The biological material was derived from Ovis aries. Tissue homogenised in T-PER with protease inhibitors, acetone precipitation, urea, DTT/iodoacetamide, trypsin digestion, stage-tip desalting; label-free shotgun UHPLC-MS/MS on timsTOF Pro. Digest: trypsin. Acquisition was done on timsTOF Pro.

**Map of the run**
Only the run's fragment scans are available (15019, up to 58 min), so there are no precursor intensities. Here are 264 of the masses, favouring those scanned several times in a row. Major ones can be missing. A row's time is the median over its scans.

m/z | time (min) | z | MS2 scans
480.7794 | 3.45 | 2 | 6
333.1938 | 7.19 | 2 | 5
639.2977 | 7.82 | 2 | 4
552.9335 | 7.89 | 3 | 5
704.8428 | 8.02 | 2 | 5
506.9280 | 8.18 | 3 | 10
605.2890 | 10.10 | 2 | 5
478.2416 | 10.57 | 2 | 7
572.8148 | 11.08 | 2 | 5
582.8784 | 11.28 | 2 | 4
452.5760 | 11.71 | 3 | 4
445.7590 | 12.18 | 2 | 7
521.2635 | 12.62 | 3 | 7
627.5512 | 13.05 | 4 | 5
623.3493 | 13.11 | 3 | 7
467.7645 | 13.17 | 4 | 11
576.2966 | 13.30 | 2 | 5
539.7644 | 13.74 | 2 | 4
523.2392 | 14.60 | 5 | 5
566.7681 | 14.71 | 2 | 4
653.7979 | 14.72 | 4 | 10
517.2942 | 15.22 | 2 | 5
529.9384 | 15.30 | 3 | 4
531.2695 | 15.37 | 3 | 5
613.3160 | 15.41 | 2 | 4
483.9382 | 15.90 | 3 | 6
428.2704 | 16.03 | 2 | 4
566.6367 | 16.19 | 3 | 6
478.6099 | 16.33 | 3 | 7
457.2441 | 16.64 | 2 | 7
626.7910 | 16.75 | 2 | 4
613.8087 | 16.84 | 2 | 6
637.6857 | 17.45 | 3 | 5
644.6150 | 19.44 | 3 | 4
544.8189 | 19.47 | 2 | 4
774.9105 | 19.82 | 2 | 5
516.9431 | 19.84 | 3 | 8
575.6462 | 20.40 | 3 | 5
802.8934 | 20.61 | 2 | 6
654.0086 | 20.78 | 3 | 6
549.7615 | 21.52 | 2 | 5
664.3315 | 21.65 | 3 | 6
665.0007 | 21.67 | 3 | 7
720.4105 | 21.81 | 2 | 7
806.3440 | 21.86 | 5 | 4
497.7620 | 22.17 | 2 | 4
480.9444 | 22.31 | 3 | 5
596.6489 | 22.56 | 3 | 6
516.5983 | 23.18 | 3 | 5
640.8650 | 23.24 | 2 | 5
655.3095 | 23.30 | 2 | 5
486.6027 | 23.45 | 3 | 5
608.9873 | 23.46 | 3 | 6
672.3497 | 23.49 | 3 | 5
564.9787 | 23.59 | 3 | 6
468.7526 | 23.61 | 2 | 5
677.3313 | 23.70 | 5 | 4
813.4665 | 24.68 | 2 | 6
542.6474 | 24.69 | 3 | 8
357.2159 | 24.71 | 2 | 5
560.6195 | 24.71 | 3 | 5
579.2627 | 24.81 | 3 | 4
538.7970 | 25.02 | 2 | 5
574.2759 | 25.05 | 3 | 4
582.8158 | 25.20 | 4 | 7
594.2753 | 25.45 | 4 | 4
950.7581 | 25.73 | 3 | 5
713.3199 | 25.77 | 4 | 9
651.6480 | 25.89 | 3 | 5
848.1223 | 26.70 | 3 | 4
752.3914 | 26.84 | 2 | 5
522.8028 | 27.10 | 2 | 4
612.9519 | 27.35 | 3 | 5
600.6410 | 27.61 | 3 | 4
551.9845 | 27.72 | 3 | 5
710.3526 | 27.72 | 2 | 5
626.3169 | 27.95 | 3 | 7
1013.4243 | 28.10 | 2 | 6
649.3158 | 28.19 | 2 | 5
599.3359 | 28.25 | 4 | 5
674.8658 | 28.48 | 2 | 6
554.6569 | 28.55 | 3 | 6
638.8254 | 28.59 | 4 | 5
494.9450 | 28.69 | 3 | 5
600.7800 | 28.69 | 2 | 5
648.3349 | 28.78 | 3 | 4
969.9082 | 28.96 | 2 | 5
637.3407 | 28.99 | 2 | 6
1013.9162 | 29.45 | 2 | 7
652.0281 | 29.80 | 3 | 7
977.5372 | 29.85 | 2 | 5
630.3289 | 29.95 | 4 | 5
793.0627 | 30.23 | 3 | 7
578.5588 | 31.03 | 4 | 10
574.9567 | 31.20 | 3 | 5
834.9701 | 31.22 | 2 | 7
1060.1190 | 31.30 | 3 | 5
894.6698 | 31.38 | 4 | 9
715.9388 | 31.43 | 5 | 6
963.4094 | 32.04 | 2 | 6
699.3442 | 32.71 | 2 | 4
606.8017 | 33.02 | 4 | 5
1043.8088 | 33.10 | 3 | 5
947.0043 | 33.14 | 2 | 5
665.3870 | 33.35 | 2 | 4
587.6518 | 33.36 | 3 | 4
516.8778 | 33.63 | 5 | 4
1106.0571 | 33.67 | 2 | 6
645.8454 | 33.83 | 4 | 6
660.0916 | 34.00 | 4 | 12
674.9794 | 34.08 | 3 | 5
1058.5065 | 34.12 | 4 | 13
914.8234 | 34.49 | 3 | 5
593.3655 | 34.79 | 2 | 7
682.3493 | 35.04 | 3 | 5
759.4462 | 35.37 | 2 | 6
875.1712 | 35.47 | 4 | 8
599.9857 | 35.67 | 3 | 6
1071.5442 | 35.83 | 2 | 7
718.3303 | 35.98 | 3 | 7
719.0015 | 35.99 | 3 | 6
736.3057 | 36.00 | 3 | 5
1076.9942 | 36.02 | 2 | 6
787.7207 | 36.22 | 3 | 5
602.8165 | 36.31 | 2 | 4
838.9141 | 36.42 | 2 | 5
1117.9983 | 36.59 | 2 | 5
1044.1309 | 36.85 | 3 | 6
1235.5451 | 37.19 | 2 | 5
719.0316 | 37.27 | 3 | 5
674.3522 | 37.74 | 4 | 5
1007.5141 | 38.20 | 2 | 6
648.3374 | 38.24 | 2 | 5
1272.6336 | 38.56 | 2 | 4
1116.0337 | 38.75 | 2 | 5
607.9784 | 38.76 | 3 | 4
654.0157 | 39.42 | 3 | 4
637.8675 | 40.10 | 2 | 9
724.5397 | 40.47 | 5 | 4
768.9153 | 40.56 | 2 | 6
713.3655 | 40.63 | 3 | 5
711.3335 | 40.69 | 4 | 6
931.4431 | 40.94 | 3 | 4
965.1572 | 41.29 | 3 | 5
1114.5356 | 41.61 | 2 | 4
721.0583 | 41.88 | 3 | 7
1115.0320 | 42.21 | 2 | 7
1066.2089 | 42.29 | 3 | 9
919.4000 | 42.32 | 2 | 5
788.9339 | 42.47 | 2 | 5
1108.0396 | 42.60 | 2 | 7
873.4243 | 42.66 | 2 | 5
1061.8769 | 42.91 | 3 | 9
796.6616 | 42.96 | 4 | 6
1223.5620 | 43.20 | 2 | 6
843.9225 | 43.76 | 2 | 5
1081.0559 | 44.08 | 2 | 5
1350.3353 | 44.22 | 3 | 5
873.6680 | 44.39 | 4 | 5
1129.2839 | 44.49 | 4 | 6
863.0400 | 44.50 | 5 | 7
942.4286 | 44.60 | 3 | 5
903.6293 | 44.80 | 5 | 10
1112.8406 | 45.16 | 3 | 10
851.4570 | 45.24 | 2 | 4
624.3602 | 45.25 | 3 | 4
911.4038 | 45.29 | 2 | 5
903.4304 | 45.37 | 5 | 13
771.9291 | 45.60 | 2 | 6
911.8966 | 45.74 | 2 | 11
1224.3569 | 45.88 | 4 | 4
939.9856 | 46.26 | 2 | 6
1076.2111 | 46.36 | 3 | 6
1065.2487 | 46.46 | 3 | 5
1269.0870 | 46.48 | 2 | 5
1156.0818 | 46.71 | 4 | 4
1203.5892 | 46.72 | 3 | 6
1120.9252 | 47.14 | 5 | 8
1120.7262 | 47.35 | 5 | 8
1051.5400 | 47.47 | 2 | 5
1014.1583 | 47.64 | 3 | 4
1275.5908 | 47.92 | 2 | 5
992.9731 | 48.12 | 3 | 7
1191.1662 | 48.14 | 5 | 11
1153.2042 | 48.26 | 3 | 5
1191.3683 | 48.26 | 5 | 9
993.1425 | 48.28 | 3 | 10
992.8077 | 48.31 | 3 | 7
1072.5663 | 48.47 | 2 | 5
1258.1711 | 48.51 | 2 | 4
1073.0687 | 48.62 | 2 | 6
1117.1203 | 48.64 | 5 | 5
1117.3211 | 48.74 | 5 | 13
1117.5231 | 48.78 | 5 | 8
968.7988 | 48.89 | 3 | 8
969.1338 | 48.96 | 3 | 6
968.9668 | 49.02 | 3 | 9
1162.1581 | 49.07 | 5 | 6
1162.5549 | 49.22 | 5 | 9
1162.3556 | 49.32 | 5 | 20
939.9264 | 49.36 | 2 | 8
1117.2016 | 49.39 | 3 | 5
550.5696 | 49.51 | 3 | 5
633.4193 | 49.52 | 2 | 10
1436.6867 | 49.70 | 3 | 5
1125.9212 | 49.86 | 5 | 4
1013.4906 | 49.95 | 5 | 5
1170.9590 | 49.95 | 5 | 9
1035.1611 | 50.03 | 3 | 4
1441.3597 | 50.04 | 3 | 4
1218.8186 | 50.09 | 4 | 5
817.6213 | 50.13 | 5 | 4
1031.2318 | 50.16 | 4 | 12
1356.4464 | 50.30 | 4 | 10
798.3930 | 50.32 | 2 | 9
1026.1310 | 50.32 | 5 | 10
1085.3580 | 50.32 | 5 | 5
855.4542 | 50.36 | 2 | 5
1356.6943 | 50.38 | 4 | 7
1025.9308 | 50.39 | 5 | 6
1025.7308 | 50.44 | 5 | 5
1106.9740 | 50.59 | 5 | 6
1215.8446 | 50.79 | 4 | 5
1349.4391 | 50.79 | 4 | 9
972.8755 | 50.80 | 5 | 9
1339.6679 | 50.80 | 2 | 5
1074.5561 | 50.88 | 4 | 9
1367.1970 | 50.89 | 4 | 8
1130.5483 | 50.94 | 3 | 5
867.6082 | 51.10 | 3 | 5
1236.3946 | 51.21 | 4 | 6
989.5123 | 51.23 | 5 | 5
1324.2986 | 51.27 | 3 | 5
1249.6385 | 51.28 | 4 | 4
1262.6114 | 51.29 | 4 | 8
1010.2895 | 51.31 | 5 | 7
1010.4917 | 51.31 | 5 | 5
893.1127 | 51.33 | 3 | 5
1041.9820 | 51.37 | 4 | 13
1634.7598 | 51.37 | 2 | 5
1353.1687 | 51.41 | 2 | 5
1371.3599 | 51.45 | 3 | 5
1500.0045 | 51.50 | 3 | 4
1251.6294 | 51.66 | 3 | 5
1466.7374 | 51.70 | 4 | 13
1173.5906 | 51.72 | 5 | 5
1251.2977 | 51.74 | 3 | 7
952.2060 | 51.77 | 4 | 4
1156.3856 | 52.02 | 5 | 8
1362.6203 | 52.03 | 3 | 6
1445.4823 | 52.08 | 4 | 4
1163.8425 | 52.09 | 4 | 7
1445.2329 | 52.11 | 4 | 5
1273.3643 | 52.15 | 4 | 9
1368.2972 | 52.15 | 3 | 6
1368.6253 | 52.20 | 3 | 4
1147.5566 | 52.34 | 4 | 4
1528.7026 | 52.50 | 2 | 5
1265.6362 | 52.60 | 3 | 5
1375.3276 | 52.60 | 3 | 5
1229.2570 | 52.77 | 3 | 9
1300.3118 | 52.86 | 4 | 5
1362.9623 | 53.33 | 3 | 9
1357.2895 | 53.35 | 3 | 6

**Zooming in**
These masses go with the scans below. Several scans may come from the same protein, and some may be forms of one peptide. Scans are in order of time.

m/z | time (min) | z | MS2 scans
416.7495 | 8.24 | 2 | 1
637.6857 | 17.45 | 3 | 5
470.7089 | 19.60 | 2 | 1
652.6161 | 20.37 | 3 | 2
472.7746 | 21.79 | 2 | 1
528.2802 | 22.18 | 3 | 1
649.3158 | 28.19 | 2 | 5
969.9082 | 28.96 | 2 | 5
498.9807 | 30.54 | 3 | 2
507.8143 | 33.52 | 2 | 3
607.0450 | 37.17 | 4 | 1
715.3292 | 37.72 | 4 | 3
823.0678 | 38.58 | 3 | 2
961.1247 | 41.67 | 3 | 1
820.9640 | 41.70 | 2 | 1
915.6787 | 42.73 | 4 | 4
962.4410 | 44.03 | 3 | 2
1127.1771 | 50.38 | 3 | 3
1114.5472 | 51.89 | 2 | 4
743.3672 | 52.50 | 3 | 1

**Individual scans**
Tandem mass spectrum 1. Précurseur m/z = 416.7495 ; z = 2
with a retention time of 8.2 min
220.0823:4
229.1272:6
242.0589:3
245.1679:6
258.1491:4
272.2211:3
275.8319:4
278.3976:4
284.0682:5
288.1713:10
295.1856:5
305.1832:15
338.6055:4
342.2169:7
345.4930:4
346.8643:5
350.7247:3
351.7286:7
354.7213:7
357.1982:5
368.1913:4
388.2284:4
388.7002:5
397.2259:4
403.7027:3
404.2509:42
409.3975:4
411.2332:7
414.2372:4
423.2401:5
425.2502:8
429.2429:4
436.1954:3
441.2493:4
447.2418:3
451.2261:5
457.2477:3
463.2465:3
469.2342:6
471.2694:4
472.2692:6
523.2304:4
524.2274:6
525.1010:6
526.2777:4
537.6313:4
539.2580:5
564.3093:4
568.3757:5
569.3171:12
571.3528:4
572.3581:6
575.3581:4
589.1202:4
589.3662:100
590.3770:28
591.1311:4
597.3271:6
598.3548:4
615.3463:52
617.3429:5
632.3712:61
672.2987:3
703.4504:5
Putative peptide: SLGK(+43.01)VGTK (confidence 60%) / (+43.01)-SLGKVGTK (confidence 30%)
These differ only in where the modification sits.
Source protein: Albumin (ALB, P14639)
Matched peaks, assuming the first: b3 at 258.1491 | y3 at 305.1832 | LGK(+43.01) internal at 342.2169 | y4 at 404.2509 | b4-H2O at 411.2332 | b4 at 429.2429 | y5 at 575.3581 | y6-NH3 at 615.3463 | y6 at 632.3712

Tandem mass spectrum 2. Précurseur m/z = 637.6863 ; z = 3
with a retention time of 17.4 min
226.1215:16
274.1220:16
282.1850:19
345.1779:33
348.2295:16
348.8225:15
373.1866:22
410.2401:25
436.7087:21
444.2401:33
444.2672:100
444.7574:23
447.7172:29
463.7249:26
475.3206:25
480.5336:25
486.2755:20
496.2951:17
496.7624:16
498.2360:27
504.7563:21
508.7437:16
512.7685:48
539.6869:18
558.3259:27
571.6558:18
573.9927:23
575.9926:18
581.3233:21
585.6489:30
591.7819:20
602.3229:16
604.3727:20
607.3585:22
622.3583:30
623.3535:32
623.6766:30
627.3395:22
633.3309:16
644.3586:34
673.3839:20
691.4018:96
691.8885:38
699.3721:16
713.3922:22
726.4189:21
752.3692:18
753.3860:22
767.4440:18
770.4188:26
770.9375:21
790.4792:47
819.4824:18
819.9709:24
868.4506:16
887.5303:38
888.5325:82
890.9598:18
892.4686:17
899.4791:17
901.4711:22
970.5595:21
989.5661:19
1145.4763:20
Putative peptide: LC(+57.02)VLHEK(+43.01)TPVSEKVTK (confidence 80%)
Source protein: Albumin (ALB, P14639), if the peptide is right
Matched peaks: b2 at 274.1220 | SEK internal at 345.1779 | b3 at 373.1866 | y8^2+ at 444.2672 | y4 at 475.3206 | b4 at 486.2755 | b8^2+ at 512.7685 | b10-NH3^2+ at 602.3229 | y5 at 604.3727 | y6-H2O at 673.3839 | y6 at 691.4018 | y12^2+ at 713.3922 | b6 at 752.3692 | y7 at 790.4792 | y8 at 887.5303 | y15-NH3^2+ at 890.9598 | y15^2+ at 899.4791 | y9-H2O at 970.5595

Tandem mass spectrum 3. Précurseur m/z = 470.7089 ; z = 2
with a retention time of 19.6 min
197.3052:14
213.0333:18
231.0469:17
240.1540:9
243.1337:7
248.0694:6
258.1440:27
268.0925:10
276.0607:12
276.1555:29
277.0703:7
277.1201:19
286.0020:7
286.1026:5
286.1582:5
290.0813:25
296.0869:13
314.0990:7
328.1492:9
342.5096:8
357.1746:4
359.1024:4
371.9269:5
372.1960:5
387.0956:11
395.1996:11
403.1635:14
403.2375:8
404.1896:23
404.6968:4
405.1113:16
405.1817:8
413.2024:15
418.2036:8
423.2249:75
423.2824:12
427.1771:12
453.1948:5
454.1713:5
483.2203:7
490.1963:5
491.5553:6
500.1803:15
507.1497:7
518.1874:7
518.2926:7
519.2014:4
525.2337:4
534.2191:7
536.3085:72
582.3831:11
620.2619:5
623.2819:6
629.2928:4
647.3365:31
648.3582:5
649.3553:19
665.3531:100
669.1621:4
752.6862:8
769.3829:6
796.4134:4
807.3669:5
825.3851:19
Putative peptide: N(+0.98)C(+57.02)ELFEK (confidence 98%)
Source protein: Albumin (ALB, P14639)
Matched peaks: EL internal at 243.1337 | a2 at 248.0694 | y2-H2O at 258.1440 | b2 at 276.0607 | y2 at 276.1555 | FE internal at 277.1201 | C(+57.02)E internal at 290.0813 | b3-H2O at 387.0956 | C(+57.02)EL internal at 403.1635 | y6-H2O^2+ at 404.1896 | b3 at 405.1113 | y3 at 423.2249 | a4 at 490.1963 | b4-H2O at 500.1803 | b4 at 518.1874 | y4-H2O at 518.2926 | y4 at 536.3085 | y5-H2O at 647.3365 | y5 at 665.3531 | y6-H2O at 807.3669 | y6 at 825.3851

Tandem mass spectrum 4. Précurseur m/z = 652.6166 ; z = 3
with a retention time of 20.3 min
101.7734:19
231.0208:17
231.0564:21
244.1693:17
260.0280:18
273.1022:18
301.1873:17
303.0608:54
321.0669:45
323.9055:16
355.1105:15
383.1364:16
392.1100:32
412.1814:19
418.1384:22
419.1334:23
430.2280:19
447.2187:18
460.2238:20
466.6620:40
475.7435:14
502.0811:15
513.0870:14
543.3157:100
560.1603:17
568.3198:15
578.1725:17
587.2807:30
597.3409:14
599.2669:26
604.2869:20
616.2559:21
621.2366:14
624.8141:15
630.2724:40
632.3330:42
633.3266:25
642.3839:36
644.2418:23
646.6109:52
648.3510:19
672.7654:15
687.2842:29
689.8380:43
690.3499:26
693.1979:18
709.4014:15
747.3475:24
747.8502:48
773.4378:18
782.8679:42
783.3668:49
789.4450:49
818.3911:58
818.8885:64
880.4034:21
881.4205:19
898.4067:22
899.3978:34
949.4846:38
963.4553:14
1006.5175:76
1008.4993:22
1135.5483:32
Putative peptide: C(+57.02)C(+57.02)AADDKEGC(+57.02)FVLEGPK (confidence 99%)
Source protein: Albumin (ALB, P14639)
Matched peaks: y2 at 244.1693 | y3 at 301.1873 | b2-H2O at 303.0608 | b2 at 321.0669 | b3 at 392.1100 | C(+57.02)AAD internal at 418.1384 | y4 at 430.2280 | b8-H2O^2+ at 466.6620 | y5 at 543.3157 | b5-H2O at 560.1603 | b5 at 578.1725 | y11^2+ at 632.3330 | y6 at 642.3839 | prec-H2O^3+ at 646.6109 | y12^2+ at 689.8380 | b6 at 693.1979 | y13^2+ at 747.3475 | y14^2+ at 782.8679 | y14^2+ M+1 at 783.3668 | y7 at 789.4450 | y15^2+ at 818.3911 | y15^2+ M+1 at 818.8885 | y16^2+ at 898.4067 | y8 at 949.4846 | y9 at 1006.5175 | y10 at 1135.5483

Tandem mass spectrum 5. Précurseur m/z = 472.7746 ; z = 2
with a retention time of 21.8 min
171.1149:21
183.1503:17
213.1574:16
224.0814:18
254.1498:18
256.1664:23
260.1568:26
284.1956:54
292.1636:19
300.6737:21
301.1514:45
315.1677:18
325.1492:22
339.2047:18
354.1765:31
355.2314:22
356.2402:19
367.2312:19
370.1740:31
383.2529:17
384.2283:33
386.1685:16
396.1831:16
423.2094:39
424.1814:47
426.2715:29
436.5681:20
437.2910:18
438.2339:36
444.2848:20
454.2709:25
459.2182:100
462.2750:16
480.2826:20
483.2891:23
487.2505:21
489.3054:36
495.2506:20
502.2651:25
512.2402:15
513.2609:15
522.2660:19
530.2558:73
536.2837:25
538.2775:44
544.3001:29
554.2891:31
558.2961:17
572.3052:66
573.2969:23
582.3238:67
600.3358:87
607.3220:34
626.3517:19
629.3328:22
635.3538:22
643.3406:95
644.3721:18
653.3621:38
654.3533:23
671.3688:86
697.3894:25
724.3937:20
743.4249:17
Putative peptide: LVASTQAALA (confidence 90%)
Source protein: Albumin (ALB, P14639)
Matched peaks: b2 at 213.1574 | y3-H2O at 256.1664 | b3 at 284.1956 | TQA internal at 301.1514 | b5-H2O at 454.2709 | b6-H2O at 582.3238 | b6 at 600.3358 | y7-H2O at 643.3406 | b7-H2O at 653.3621 | b7-NH3 at 654.3533 | b7 at 671.3688 | b8-H2O at 724.3937

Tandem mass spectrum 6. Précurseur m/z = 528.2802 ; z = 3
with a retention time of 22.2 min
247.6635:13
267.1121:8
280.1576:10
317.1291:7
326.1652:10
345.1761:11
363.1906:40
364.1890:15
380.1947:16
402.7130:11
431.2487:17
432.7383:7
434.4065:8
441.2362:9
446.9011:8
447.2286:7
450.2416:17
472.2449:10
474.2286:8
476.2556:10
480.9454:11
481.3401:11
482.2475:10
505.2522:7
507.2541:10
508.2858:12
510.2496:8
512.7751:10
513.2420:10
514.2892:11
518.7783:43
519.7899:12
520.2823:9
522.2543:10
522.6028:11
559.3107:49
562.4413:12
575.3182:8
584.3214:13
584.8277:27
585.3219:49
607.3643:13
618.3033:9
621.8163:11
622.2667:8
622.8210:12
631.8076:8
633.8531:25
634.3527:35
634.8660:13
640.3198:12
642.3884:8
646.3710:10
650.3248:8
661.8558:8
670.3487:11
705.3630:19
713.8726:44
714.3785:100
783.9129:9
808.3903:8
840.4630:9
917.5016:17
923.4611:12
Putative peptide: (+43.01)-LC(+57.02)VLHEKTPVSEK (confidence 75%)
Source protein: Albumin (ALB, P14639), if the peptide is right
Matched peaks: y5^2+ at 280.1576 | b2 at 317.1291 | y3-H2O at 345.1761 | y3 at 363.1906 | LHE internal at 380.1947 | y8-H2O^2+ at 450.2416 | LHEK internal at 508.2858 | C(+57.02)VLH internal at 510.2496 | b8^2+ at 512.7751 | y9-H2O^2+ at 518.7783 | prec-NH3^3+ at 522.6028 | y5 at 559.3107 | y10-H2O^2+ at 575.3182 | y10^2+ at 584.3214 | y11^2+ at 633.8531 | y11^2+ M+1 at 634.3527 | y12-NH3^2+ at 705.3630 | y12^2+ at 713.8726 | y8 at 917.5016 | b7 at 923.4611

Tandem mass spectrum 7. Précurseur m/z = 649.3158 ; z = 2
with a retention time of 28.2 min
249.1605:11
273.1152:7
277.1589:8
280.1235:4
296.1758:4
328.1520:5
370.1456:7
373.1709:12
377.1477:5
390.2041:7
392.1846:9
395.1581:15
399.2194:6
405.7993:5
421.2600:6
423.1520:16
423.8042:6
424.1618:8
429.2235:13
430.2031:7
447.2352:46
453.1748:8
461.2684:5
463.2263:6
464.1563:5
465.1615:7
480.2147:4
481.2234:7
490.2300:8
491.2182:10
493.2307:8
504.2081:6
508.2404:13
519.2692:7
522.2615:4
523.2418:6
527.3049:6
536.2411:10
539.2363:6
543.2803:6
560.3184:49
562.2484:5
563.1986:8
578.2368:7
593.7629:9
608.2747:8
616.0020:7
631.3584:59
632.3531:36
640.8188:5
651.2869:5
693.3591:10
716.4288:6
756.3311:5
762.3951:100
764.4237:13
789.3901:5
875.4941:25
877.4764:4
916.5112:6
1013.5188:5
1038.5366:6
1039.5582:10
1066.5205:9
Putative peptide: GSDYLMALGSQR (confidence 99%)
Source protein: Pyridoxal kinase (PDXK, P82197)
Matched peaks: YL-CO internal at 249.1605 | YL internal at 277.1589 | y3 at 390.2041 | DYL internal at 392.1846 | a4 at 395.1581 | b4 at 423.1520 | y4-H2O at 429.2235 | y4-NH3 at 430.2031 | y4 at 447.2352 | a5 at 508.2404 | b5 at 536.2411 | y5-NH3 at 543.2803 | y5 at 560.3184 | y6 at 631.3584 | y7 at 762.3951 | y8 at 875.4941 | y9 at 1038.5366

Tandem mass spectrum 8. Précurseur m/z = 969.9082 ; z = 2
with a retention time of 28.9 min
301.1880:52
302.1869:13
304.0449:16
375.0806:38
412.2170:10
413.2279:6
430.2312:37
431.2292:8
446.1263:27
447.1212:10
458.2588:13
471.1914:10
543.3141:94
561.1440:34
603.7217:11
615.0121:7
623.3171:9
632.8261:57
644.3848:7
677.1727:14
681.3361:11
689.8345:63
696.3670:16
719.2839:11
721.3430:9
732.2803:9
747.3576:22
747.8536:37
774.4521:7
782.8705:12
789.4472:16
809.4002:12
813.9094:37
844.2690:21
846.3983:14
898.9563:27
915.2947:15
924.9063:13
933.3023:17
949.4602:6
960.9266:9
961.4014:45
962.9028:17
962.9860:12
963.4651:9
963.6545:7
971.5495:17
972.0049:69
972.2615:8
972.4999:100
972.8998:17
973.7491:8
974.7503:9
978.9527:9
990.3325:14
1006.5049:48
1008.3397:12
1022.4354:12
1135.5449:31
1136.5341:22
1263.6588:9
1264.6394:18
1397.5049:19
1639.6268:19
Relative to scan 4, the neutral mass is about 17.03 Da lighter. The peaks in common include scan 4's y4, y5, y7, y9, y10, y12^2+, y13^2+ and y14^2+. Shifted by that mass: scan 4's b2 to 304.0449, b3 to 375.0806, b5 to 561.1440.
Putative peptide: C(+39.99)C(+57.02)AADDKEGC(+57.02)FVLEGPK (confidence 90%)
Source protein: Albumin (ALB, P14639)
Matched peaks: y3 at 301.1880 | b2 at 304.0449 | b3 at 375.0806 | y4-H2O at 412.2170 | y4 at 430.2312 | y5 at 543.3141 | b5 at 561.1440 | y11-H2O^2+ at 623.3171 | y12^2+ at 689.8345 | y13^2+ at 747.3576 | y13^2+ M+1 at 747.8536 | y14^2+ at 782.8705 | y7 at 789.4472 | b8-H2O at 915.2947 | b8 at 933.3023 | prec-NH3^2+ at 961.4014 | b9 at 990.3325 | y9 at 1006.5049 | y10 at 1135.5449

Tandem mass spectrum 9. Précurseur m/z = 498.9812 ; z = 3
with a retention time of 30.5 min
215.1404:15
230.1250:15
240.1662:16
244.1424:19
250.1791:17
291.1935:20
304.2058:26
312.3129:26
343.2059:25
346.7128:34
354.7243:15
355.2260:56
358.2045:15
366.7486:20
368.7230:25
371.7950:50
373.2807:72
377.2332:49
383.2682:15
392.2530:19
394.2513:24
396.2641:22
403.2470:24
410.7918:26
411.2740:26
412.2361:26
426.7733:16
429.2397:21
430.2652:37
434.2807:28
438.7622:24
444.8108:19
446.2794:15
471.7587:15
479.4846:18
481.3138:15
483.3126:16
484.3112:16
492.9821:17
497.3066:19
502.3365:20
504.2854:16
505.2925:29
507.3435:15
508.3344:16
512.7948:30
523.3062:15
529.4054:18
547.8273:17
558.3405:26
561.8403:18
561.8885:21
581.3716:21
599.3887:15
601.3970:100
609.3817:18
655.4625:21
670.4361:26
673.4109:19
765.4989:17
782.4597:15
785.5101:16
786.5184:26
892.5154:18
Putative peptide: (-17.03)-QIKKQTALVELLK (confidence 98%)
Source protein: Albumin (ALB, P14639)
Matched peaks: b6-H2O^2+ at 346.7128 | y3 at 373.2807 | b8-H2O^2+ at 438.7622 | b4 at 481.3138 | y4-H2O at 484.3112 | prec-H2O^3+ at 492.9821 | b9^2+ at 497.3066 | b10^2+ at 561.8403 | y5 at 601.3970 | b5 at 609.3817 | y7 at 785.5101

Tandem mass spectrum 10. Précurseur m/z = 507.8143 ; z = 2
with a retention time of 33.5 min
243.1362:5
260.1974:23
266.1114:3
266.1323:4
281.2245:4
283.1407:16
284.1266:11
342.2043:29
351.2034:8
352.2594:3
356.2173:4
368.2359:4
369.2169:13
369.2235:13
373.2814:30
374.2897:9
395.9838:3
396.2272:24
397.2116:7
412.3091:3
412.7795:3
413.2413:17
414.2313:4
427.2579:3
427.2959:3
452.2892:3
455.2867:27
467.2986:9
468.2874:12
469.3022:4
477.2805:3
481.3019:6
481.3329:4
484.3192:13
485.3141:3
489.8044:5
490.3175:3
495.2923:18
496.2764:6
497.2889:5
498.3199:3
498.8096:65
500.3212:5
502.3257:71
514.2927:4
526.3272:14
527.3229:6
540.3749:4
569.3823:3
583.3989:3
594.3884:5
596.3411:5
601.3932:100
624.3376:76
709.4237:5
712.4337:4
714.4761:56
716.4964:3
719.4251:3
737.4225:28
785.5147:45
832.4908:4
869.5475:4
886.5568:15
Against scan 9, the neutral mass is about 480.31 Da lighter. The peaks in common include that scan's y3, y5 and y7.
Putative peptide: QTALVELLK (confidence 99%)
Source protein: Albumin (ALB, P14639)
Matched peaks: EL internal at 243.1362 | y2 at 260.1974 | b3-H2O at 283.1407 | b3-NH3 at 284.1266 | LVE internal at 342.2043 | ELL internal at 356.2173 | y3 at 373.2814 | b4-H2O at 396.2272 | b4-NH3 at 397.2116 | ALVE internal at 413.2413 | b4 at 414.2313 | LVEL internal at 455.2867 | b5-H2O at 495.2923 | b5-NH3 at 496.2764 | prec-H2O^2+ at 498.8096 | y4 at 502.3257 | y5 at 601.3932 | b6-H2O at 624.3376 | y6 at 714.4761 | b7-H2O at 737.4225 | y7 at 785.5147 | y8 at 886.5568

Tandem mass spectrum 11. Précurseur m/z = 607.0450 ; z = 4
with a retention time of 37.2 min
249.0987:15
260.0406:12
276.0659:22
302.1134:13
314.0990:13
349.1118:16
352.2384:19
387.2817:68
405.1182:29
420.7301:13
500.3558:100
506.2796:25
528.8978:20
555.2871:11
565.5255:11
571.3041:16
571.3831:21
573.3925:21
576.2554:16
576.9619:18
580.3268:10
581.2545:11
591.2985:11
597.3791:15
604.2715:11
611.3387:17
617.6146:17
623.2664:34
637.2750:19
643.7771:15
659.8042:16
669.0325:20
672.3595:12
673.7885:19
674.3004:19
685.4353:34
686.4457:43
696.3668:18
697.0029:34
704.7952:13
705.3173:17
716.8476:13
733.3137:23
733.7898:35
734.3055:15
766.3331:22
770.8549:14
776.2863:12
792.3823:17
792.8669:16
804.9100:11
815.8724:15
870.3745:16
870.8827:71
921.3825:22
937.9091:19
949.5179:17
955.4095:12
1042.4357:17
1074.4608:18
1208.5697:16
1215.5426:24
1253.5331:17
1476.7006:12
Putative peptide: N(+0.98)C(+57.02)ELFEKHGEYGFQNALIVR (confidence 80%)
Source protein: Albumin (ALB, P14639), if the peptide is right
Matched peaks: b2 at 276.0659 | y4 at 500.3558 | b10^2+ at 623.2664 | y6 at 685.4353 | b11^2+ at 704.7952 | b12^2+ at 733.3137 | b6-H2O at 776.2863 | b14^2+ at 870.8827 | b8-NH3 at 1042.4357

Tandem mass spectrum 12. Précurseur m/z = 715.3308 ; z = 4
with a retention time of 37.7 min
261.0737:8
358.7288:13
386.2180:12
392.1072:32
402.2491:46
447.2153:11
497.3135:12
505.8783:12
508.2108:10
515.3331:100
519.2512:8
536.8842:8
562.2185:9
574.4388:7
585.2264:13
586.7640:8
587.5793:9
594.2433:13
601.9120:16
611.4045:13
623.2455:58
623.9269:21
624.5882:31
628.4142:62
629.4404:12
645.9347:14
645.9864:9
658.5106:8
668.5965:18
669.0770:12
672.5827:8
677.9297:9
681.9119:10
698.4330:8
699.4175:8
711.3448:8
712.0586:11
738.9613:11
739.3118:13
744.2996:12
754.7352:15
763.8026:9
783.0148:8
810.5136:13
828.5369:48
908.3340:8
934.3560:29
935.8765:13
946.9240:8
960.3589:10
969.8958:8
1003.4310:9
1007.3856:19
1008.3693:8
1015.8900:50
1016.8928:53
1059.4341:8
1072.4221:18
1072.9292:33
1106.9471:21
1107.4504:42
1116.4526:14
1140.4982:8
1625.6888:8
Putative peptide: C(+57.02)C(+57.02)AKPESERM(+15.99)PC(+57.02)TEDYLSLILNR (confidence 90%)
Source protein: Albumin (ALB, P14639)
Matched peaks: b3 at 392.1072 | y3 at 402.2491 | b12^3+ at 508.2108 | y4 at 515.3331 | b15^3+ at 623.2455 | y5 at 628.4142 | y6-NH3 at 698.4330 | b18^3+ at 744.2996 | y7-H2O at 810.5136 | y7 at 828.5369 | b15^2+ at 934.3560 | b16-NH3^2+ at 1007.3856 | b16^2+ at 1015.8900 | b17^2+ at 1072.4221 | b17^2+ M+1 at 1072.9292 | b18-H2O^2+ at 1106.9471 | b18-NH3^2+ at 1107.4504

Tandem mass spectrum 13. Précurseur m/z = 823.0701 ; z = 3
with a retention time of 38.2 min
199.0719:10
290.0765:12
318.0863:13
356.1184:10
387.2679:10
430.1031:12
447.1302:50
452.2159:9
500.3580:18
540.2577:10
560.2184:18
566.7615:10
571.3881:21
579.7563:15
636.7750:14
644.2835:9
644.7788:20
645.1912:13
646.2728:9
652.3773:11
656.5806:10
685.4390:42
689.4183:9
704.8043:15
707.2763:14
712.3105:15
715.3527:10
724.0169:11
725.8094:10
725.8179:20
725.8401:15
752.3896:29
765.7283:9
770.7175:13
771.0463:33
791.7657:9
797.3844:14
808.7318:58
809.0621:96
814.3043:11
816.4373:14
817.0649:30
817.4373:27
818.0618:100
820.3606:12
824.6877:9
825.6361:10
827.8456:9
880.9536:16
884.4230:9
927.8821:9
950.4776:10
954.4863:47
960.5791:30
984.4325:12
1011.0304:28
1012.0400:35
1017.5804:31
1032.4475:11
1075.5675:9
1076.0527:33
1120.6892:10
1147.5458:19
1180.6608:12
Putative peptide: (+43.01)-NC(+57.02)ELFEKHGEYGFQNALIVR (confidence 85%)
Source protein: Albumin (ALB, P14639)
Matched peaks: b2 at 318.0863 | y3 at 387.2679 | b3-NH3 at 430.1031 | b3 at 447.1302 | y4 at 500.3580 | b4 at 560.2184 | y5 at 571.3881 | b9^2+ at 579.7563 | b10^2+ at 644.2835 | y6 at 685.4390 | b5 at 707.2763 | b11^2+ at 725.8094 | y13^2+ at 752.3896 | y19^3+ at 770.7175 | y19^3+ M+1 at 771.0463 | y14^2+ at 816.4373 | prec-H2O^3+ at 817.0649 | b13^2+ at 827.8456 | y15^2+ at 880.9536 | y16^2+ at 954.4863 | y8 at 960.5791 | b16^2+ at 984.4325 | y17^2+ at 1011.0304 | y9 at 1017.5804 | b17-NH3^2+ at 1032.4475 | y18^2+ at 1075.5675 | y10 at 1180.6608

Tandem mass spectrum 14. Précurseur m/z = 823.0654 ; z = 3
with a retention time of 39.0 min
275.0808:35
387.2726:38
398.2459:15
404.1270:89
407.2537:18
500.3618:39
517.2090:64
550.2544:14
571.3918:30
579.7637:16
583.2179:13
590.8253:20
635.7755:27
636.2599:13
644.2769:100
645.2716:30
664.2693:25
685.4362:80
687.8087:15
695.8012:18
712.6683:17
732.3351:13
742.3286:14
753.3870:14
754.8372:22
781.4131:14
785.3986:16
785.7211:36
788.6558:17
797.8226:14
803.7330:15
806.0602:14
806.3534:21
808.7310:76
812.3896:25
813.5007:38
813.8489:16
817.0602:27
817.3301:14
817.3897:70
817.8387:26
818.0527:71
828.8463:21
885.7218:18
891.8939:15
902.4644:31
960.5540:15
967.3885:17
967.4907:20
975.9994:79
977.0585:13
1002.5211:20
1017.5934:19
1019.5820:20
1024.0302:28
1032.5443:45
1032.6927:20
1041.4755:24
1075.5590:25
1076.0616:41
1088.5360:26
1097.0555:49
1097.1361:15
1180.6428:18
Same precursor as scan 13. A modification may sit on another residue here, which would move the fragments between the two sites. Recurring here: that scan's b9^2+, b10^2+, y3, y4, y5, y6, y9 and y10.
Putative peptide: NC(+57.02)ELFEK(+43.01)HGEYGFQNALIVR (confidence 70%)
Source protein: Albumin (ALB, P14639), if the peptide is right
Matched peaks: b2 at 275.0808 | y3 at 387.2726 | b3 at 404.1270 | y7^2+ at 407.2537 | y4 at 500.3618 | b4 at 517.2090 | y5 at 571.3918 | b9^2+ at 579.7637 | y10^2+ at 590.8253 | b10^2+ at 644.2769 | b5 at 664.2693 | y6 at 685.4362 | y7 at 813.5007 | prec-H2O^3+ at 817.0602 | prec-NH3^3+ at 817.3897 | b14^2+ at 891.8939 | y15^2+ at 902.4644 | y8 at 960.5540 | y16-NH3^2+ at 967.4907 | y16^2+ at 975.9994 | y9 at 1017.5934 | y17-NH3^2+ at 1024.0302 | y17^2+ at 1032.5443 | y18-NH3^2+ at 1088.5360 | y18^2+ at 1097.0555 | y10 at 1180.6428

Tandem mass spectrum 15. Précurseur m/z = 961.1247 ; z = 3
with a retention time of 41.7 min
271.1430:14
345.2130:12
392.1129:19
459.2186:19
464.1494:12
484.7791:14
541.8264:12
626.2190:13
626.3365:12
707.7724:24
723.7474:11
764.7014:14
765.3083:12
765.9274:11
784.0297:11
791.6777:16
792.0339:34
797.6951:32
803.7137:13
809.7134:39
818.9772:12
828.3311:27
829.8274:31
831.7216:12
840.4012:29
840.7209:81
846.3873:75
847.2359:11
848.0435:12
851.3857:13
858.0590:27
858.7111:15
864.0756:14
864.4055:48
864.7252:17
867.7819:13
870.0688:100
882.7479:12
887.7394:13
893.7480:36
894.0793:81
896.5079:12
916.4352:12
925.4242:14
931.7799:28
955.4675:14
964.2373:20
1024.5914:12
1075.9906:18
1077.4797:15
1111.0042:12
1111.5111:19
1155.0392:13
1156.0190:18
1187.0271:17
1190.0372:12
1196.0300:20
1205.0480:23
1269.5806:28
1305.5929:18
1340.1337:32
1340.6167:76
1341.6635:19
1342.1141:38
Putative peptide: C(+57.02)C(+57.02)AADDKEGC(+57.02)FVLEGPKLVASTQAALA (confidence 60%)
Source protein: Albumin (ALB, P14639), if the peptide is right
Matched peaks: y4 at 345.2130 | b3 at 392.1129 | b14^2+ at 828.3311 | b20^2+ at 1111.0042 | b20^2+ M+1 at 1111.5111 | b22-H2O^2+ at 1196.0300 | b22^2+ at 1205.0480 | b25^2+ at 1340.1337

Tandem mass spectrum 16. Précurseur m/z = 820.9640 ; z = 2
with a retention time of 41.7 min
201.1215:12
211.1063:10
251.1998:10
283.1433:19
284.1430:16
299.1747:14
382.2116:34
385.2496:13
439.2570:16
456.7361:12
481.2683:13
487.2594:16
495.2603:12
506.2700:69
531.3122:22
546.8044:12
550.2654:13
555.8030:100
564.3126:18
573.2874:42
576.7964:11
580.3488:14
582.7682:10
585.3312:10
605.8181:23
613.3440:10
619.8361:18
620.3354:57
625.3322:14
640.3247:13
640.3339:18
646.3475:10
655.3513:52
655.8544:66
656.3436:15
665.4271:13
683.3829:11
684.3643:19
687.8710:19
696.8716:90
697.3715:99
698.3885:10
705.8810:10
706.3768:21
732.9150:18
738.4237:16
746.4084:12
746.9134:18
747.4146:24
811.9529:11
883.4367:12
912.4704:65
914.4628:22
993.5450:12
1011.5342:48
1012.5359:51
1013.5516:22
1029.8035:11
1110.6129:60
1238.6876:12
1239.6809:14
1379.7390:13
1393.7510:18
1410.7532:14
Putative peptide: KDIESPEIVVQATVL (confidence 99%)
Source protein: Pyridoxal kinase (PDXK, P82197)
Matched peaks: TV internal at 201.1215 | y4-H2O at 385.2496 | PEIV internal at 439.2570 | b8^2+ at 456.7361 | b9^2+ at 506.2700 | y5 at 531.3122 | b10-H2O^2+ at 546.8044 | b10^2+ at 555.8030 | b5 at 573.2874 | y6-NH3 at 613.3440 | b11^2+ at 619.8361 | b12-H2O^2+ at 646.3475 | b12^2+ at 655.3513 | b12^2+ M+1 at 655.8544 | b13-H2O^2+ at 696.8716 | b13-NH3^2+ at 697.3715 | b13^2+ at 705.8810 | b14-H2O^2+ at 746.4084 | b14-H2O^2+ M+1 at 746.9134 | b14-H2O^2+ M+2 at 747.4146 | prec-H2O^2+ at 811.9529 | b8 at 912.4704 | b9 at 1011.5342 | b9 M+1 at 1012.5359 | b10 at 1110.6129 | b13 at 1410.7532

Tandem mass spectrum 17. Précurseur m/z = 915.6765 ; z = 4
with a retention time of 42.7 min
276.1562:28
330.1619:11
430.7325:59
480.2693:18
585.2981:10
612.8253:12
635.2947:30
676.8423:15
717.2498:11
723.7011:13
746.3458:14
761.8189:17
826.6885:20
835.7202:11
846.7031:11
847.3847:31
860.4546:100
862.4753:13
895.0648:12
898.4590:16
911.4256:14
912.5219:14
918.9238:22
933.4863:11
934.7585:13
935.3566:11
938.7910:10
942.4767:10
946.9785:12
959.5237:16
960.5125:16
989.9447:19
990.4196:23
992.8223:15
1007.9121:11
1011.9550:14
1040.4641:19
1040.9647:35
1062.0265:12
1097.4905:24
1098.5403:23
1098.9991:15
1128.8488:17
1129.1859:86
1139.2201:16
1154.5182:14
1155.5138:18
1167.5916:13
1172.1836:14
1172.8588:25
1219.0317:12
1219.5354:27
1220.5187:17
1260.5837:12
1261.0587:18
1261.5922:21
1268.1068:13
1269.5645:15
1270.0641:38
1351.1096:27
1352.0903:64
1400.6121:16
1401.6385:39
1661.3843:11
Putative peptide: C(+39.99)C(+57.02)TESLVNRRPC(+57.02)FSDLTLDETYVPKPFDEK (confidence 30%)
Source protein: Albumin (ALB, P14639), if the peptide is right
Matched peaks: y2 at 276.1562 | y7^2+ at 430.7325 | y8^2+ at 480.2693 | y5 at 635.2947 | y11^2+ at 676.8423 | b21^3+ at 846.7031 | y7 at 860.4546 | prec-NH3^4+ at 911.4256 | y8-NH3 at 942.4767 | y16-NH3^2+ at 946.9785 | y8 at 959.5237 | b16^2+ at 989.9447 | b17^2+ at 1040.4641 | b17^2+ M+1 at 1040.9647 | b28^3+ at 1128.8488 | b19^2+ at 1154.5182 | b20^2+ at 1219.0317 | b20^2+ M+1 at 1219.5354 | b21-NH3^2+ at 1261.0587 | b21^2+ at 1269.5645 | b21^2+ M+1 at 1270.0641 | b22^2+ at 1351.1096 | b23^2+ at 1400.6121

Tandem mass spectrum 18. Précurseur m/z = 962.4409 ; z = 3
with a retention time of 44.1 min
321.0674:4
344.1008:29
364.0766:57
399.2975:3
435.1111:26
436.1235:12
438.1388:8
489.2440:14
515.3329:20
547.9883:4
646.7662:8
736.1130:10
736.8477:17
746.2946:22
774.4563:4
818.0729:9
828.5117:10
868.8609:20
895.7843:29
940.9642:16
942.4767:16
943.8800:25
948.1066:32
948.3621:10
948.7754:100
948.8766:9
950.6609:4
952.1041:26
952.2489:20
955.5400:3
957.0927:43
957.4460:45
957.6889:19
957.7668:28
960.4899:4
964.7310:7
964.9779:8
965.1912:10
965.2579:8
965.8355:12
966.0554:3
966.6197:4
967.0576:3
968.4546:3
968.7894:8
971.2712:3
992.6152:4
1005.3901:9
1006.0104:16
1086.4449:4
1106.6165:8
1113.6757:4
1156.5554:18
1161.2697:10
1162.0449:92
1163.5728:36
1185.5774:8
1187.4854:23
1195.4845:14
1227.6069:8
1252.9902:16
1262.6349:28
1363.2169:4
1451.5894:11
Putative peptide: (+43.01)-C(+57.02)C(+57.02)AKPESERMPC(+57.02)TEDYLSLILNR (confidence 40%)
Source protein: Albumin (ALB, P14639), if the peptide is right
Matched peaks: b2 at 364.0766 | b3 at 435.1111 | y4 at 515.3329 | b10^2+ at 646.7662 | y15^2+ at 940.9642 | b8 at 1005.3901 | y9 at 1106.6165 | y19^2+ at 1162.0449

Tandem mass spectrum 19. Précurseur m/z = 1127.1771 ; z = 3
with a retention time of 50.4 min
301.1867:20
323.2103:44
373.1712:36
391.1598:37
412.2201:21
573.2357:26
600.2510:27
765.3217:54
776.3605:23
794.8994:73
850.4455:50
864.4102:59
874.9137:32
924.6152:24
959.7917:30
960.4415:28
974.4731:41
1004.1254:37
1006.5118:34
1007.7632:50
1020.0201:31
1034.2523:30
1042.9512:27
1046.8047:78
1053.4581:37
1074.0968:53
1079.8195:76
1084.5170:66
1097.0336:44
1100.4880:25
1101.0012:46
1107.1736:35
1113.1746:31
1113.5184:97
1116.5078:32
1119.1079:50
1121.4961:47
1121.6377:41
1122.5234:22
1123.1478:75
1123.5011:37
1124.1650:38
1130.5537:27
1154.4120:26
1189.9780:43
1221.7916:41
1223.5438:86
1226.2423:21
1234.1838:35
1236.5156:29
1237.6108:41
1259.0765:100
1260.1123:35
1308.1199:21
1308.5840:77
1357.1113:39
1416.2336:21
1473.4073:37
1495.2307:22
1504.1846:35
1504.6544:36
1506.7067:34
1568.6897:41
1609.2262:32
Putative peptide: (+43.01)-TVMENFVAFVDKC(+57.02)C(+57.02)AADDKEGC(+57.02)FVLEGPK (confidence 30%)
Source protein: Albumin (ALB, P14639), if the peptide is right
Matched peaks: y3 at 301.1867 | y4-H2O at 412.2201 | b5-H2O at 600.2510 | b6 at 765.3217 | b7 at 864.4102 | y9 at 1006.5118 | prec-NH3^3+ at 1121.4961 | y23^2+ at 1308.1199 | b27^2+ at 1568.6897 | y28-H2O^2+ at 1609.2262

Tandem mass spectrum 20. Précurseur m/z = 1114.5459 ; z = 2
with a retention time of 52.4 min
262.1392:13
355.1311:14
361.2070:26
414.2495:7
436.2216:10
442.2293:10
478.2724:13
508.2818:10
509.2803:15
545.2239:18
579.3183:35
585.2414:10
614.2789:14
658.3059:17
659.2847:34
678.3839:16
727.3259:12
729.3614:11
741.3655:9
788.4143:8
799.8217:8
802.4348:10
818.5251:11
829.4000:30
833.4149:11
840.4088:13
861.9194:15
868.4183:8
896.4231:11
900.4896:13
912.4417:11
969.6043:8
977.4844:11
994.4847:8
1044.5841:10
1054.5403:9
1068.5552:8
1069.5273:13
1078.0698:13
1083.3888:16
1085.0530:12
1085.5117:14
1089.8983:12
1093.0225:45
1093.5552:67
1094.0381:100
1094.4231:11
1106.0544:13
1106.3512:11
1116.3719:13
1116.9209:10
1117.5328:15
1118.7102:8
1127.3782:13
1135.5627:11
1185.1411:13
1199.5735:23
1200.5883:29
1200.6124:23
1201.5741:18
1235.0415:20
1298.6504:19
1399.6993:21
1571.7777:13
Putative peptide: ATDEQLK(+43.01)TVMENFVAFVDK (confidence 90%)
Source protein: Albumin (ALB, P14639)
Matched peaks: y2 at 262.1392 | y3 at 361.2070 | y4 at 508.2818 | b5 at 545.2239 | y5 at 579.3183 | b6 at 658.3059 | y6 at 678.3839 | b7 at 829.4000 | b8-H2O at 912.4417 | y9 at 1068.5552 | prec-NH3^2+ at 1106.0544 | y10 at 1199.5735 | y11 at 1298.6504 | y12 at 1399.6993

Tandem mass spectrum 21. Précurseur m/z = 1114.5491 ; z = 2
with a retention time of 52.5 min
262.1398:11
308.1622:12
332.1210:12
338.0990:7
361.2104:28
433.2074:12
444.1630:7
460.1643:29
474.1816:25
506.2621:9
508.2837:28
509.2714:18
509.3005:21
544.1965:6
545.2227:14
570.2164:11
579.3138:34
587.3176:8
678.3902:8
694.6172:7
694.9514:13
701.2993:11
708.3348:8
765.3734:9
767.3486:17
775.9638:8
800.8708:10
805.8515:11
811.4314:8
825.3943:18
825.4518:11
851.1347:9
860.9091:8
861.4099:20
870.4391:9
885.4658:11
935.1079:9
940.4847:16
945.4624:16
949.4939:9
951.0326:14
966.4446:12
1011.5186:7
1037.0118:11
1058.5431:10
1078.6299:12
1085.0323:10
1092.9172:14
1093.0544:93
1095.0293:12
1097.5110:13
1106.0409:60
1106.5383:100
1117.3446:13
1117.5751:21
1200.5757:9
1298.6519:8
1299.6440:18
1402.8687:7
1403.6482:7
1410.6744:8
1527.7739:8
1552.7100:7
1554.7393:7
Same precursor as scan 20 and at about the same time. A modification may sit on another residue here, which would move the fragments between the two sites. Recurring here: that scan's y2, y3, y4, y5, y6 and y11.
Putative peptide: (+43.01)-ATDEQLKTVMENFVAFVDK (confidence 60%)
Source protein: Albumin (ALB, P14639), if the peptide is right
Matched peaks: y2 at 262.1398 | y3 at 361.2104 | AFVD internal at 433.2074 | b4 at 460.1643 | TDEQ internal at 474.1816 | b9-H2O^2+ at 506.2621 | y4 at 508.2837 | b5-H2O at 570.2164 | y5 at 579.3138 | y6 at 678.3902 | b6 at 701.2993 | b13-NH3^2+ at 767.3486 | b14^2+ at 825.3943 | y7 at 825.4518 | b15^2+ at 860.9091 | y16-H2O^2+ at 940.4847 | y16^2+ at 949.4939 | b9-H2O at 1011.5186 | prec-NH3^2+ at 1106.0409 | prec-NH3^2+ M+1 at 1106.5383 | y11 at 1298.6519 | b12 at 1403.6482 | y13 at 1527.7739

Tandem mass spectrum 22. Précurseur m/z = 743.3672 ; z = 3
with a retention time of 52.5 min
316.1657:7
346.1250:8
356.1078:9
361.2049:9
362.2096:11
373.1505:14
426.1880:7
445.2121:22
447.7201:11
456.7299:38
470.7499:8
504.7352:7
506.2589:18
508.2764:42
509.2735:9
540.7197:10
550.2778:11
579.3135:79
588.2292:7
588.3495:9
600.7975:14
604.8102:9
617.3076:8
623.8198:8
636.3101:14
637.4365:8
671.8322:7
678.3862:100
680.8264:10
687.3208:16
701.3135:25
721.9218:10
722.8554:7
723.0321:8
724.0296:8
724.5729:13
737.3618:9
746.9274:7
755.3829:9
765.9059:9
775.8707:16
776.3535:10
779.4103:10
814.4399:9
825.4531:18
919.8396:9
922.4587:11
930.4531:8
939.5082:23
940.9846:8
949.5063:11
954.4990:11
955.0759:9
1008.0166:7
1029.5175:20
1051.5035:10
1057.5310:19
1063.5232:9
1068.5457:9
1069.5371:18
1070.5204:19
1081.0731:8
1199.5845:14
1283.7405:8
Same neutral mass as scan 20, in a different charge state and at about the same time. A modification may sit on another residue here, which would move the fragments between the two sites. Shared peaks include scan 20's y3, y4, y5, y6, y9 and y10.
Putative peptide: (+43.01)-ATDEQLKTVMENFVAFVDK (confidence 85%)
Source protein: Albumin (ALB, P14639)
Matched peaks: TDE internal at 346.1250 | y3 at 361.2049 | b8-H2O^2+ at 456.7299 | b9-H2O^2+ at 506.2589 | y4 at 508.2764 | y5 at 579.3135 | b5 at 588.2292 | b11-H2O^2+ at 636.3101 | y6 at 678.3862 | b6 at 701.3135 | prec-H2O^3+ at 737.3618 | y13-H2O^2+ at 755.3829 | b13^2+ at 775.8707 | y7 at 825.4531 | y8-NH3 at 922.4587 | b8 at 930.4531 | y8 at 939.5082 | y16-NH3^2+ at 940.9846 | y16^2+ at 949.5063 | b9 at 1029.5175 | y9-NH3 at 1051.5035 | y18^2+ at 1057.5310 | y9 at 1068.5457 | y10 at 1199.5845

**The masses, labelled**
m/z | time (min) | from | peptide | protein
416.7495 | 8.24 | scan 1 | SLGK(+43.01)VGTK (site uncertain) | ALB
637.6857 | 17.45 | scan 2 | LC(+57.02)VLHEK(+43.01)TPVSEKVTK (uncertain) | ALB, if the peptide is right
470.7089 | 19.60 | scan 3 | N(+0.98)C(+57.02)ELFEK | ALB
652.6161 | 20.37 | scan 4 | C(+57.02)C(+57.02)AADDKEGC(+57.02)FVLEGPK | ALB
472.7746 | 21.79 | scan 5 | LVASTQAALA | ALB
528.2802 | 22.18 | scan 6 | (+43.01)-LC(+57.02)VLHEKTPVSEK (uncertain) | ALB, if the peptide is right
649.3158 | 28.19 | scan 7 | GSDYLMALGSQR | PDXK
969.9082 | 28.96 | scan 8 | C(+39.99)C(+57.02)AADDKEGC(+57.02)FVLEGPK | ALB
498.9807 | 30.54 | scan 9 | (-17.03)-QIKKQTALVELLK | ALB
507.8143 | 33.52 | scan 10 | QTALVELLK | ALB
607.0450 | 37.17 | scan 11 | N(+0.98)C(+57.02)ELFEKHGEYGFQNALIVR (uncertain) | ALB, if the peptide is right
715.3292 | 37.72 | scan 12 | C(+57.02)C(+57.02)AKPESERM(+15.99)PC(+57.02)TEDYLSLILNR | ALB
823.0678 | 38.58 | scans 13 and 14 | (+43.01)-NC(+57.02)ELFEKHGEYGFQNALIVR | ALB
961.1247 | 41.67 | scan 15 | C(+57.02)C(+57.02)AADDKEGC(+57.02)FVLEGPKLVASTQAALA (uncertain) | ALB, if the peptide is right
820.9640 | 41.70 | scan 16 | KDIESPEIVVQATVL | PDXK
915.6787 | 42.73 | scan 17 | C(+39.99)C(+57.02)TESLVNRRPC(+57.02)FSDLTLDETYVPKPFDEK (only a guess) | ALB, if the peptide is right
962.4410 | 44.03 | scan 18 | (+43.01)-C(+57.02)C(+57.02)AKPESERMPC(+57.02)TEDYLSLILNR (only a guess) | ALB, if the peptide is right
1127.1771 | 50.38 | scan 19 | (+43.01)-TVMENFVAFVDKC(+57.02)C(+57.02)AADDKEGC(+57.02)FVLEGPK (only a guess) | ALB, if the peptide is right
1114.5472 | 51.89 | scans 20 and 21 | ATDEQLK(+43.01)TVMENFVAFVDK | ALB
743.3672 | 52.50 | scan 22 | (+43.01)-ATDEQLKTVMENFVAFVDK | ALB

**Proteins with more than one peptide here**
- Scans 1, 3, 4, 5, 8, 9, 10, 12, 13, 20 and 22: 9 peptides of Albumin (ALB, P14639). These scans cover residues 414-433, 452-482, 545-557 and 562-607 of its 607 residues. Scans 2, 6, 11, 14, 15, 17, 18, 19 and 21 may belong here too.
- Scans 7 and 16: 2 peptides of Pyridoxal kinase (PDXK, P82197). These scans cover residues 195-206 and 298-312 of its 312 residues.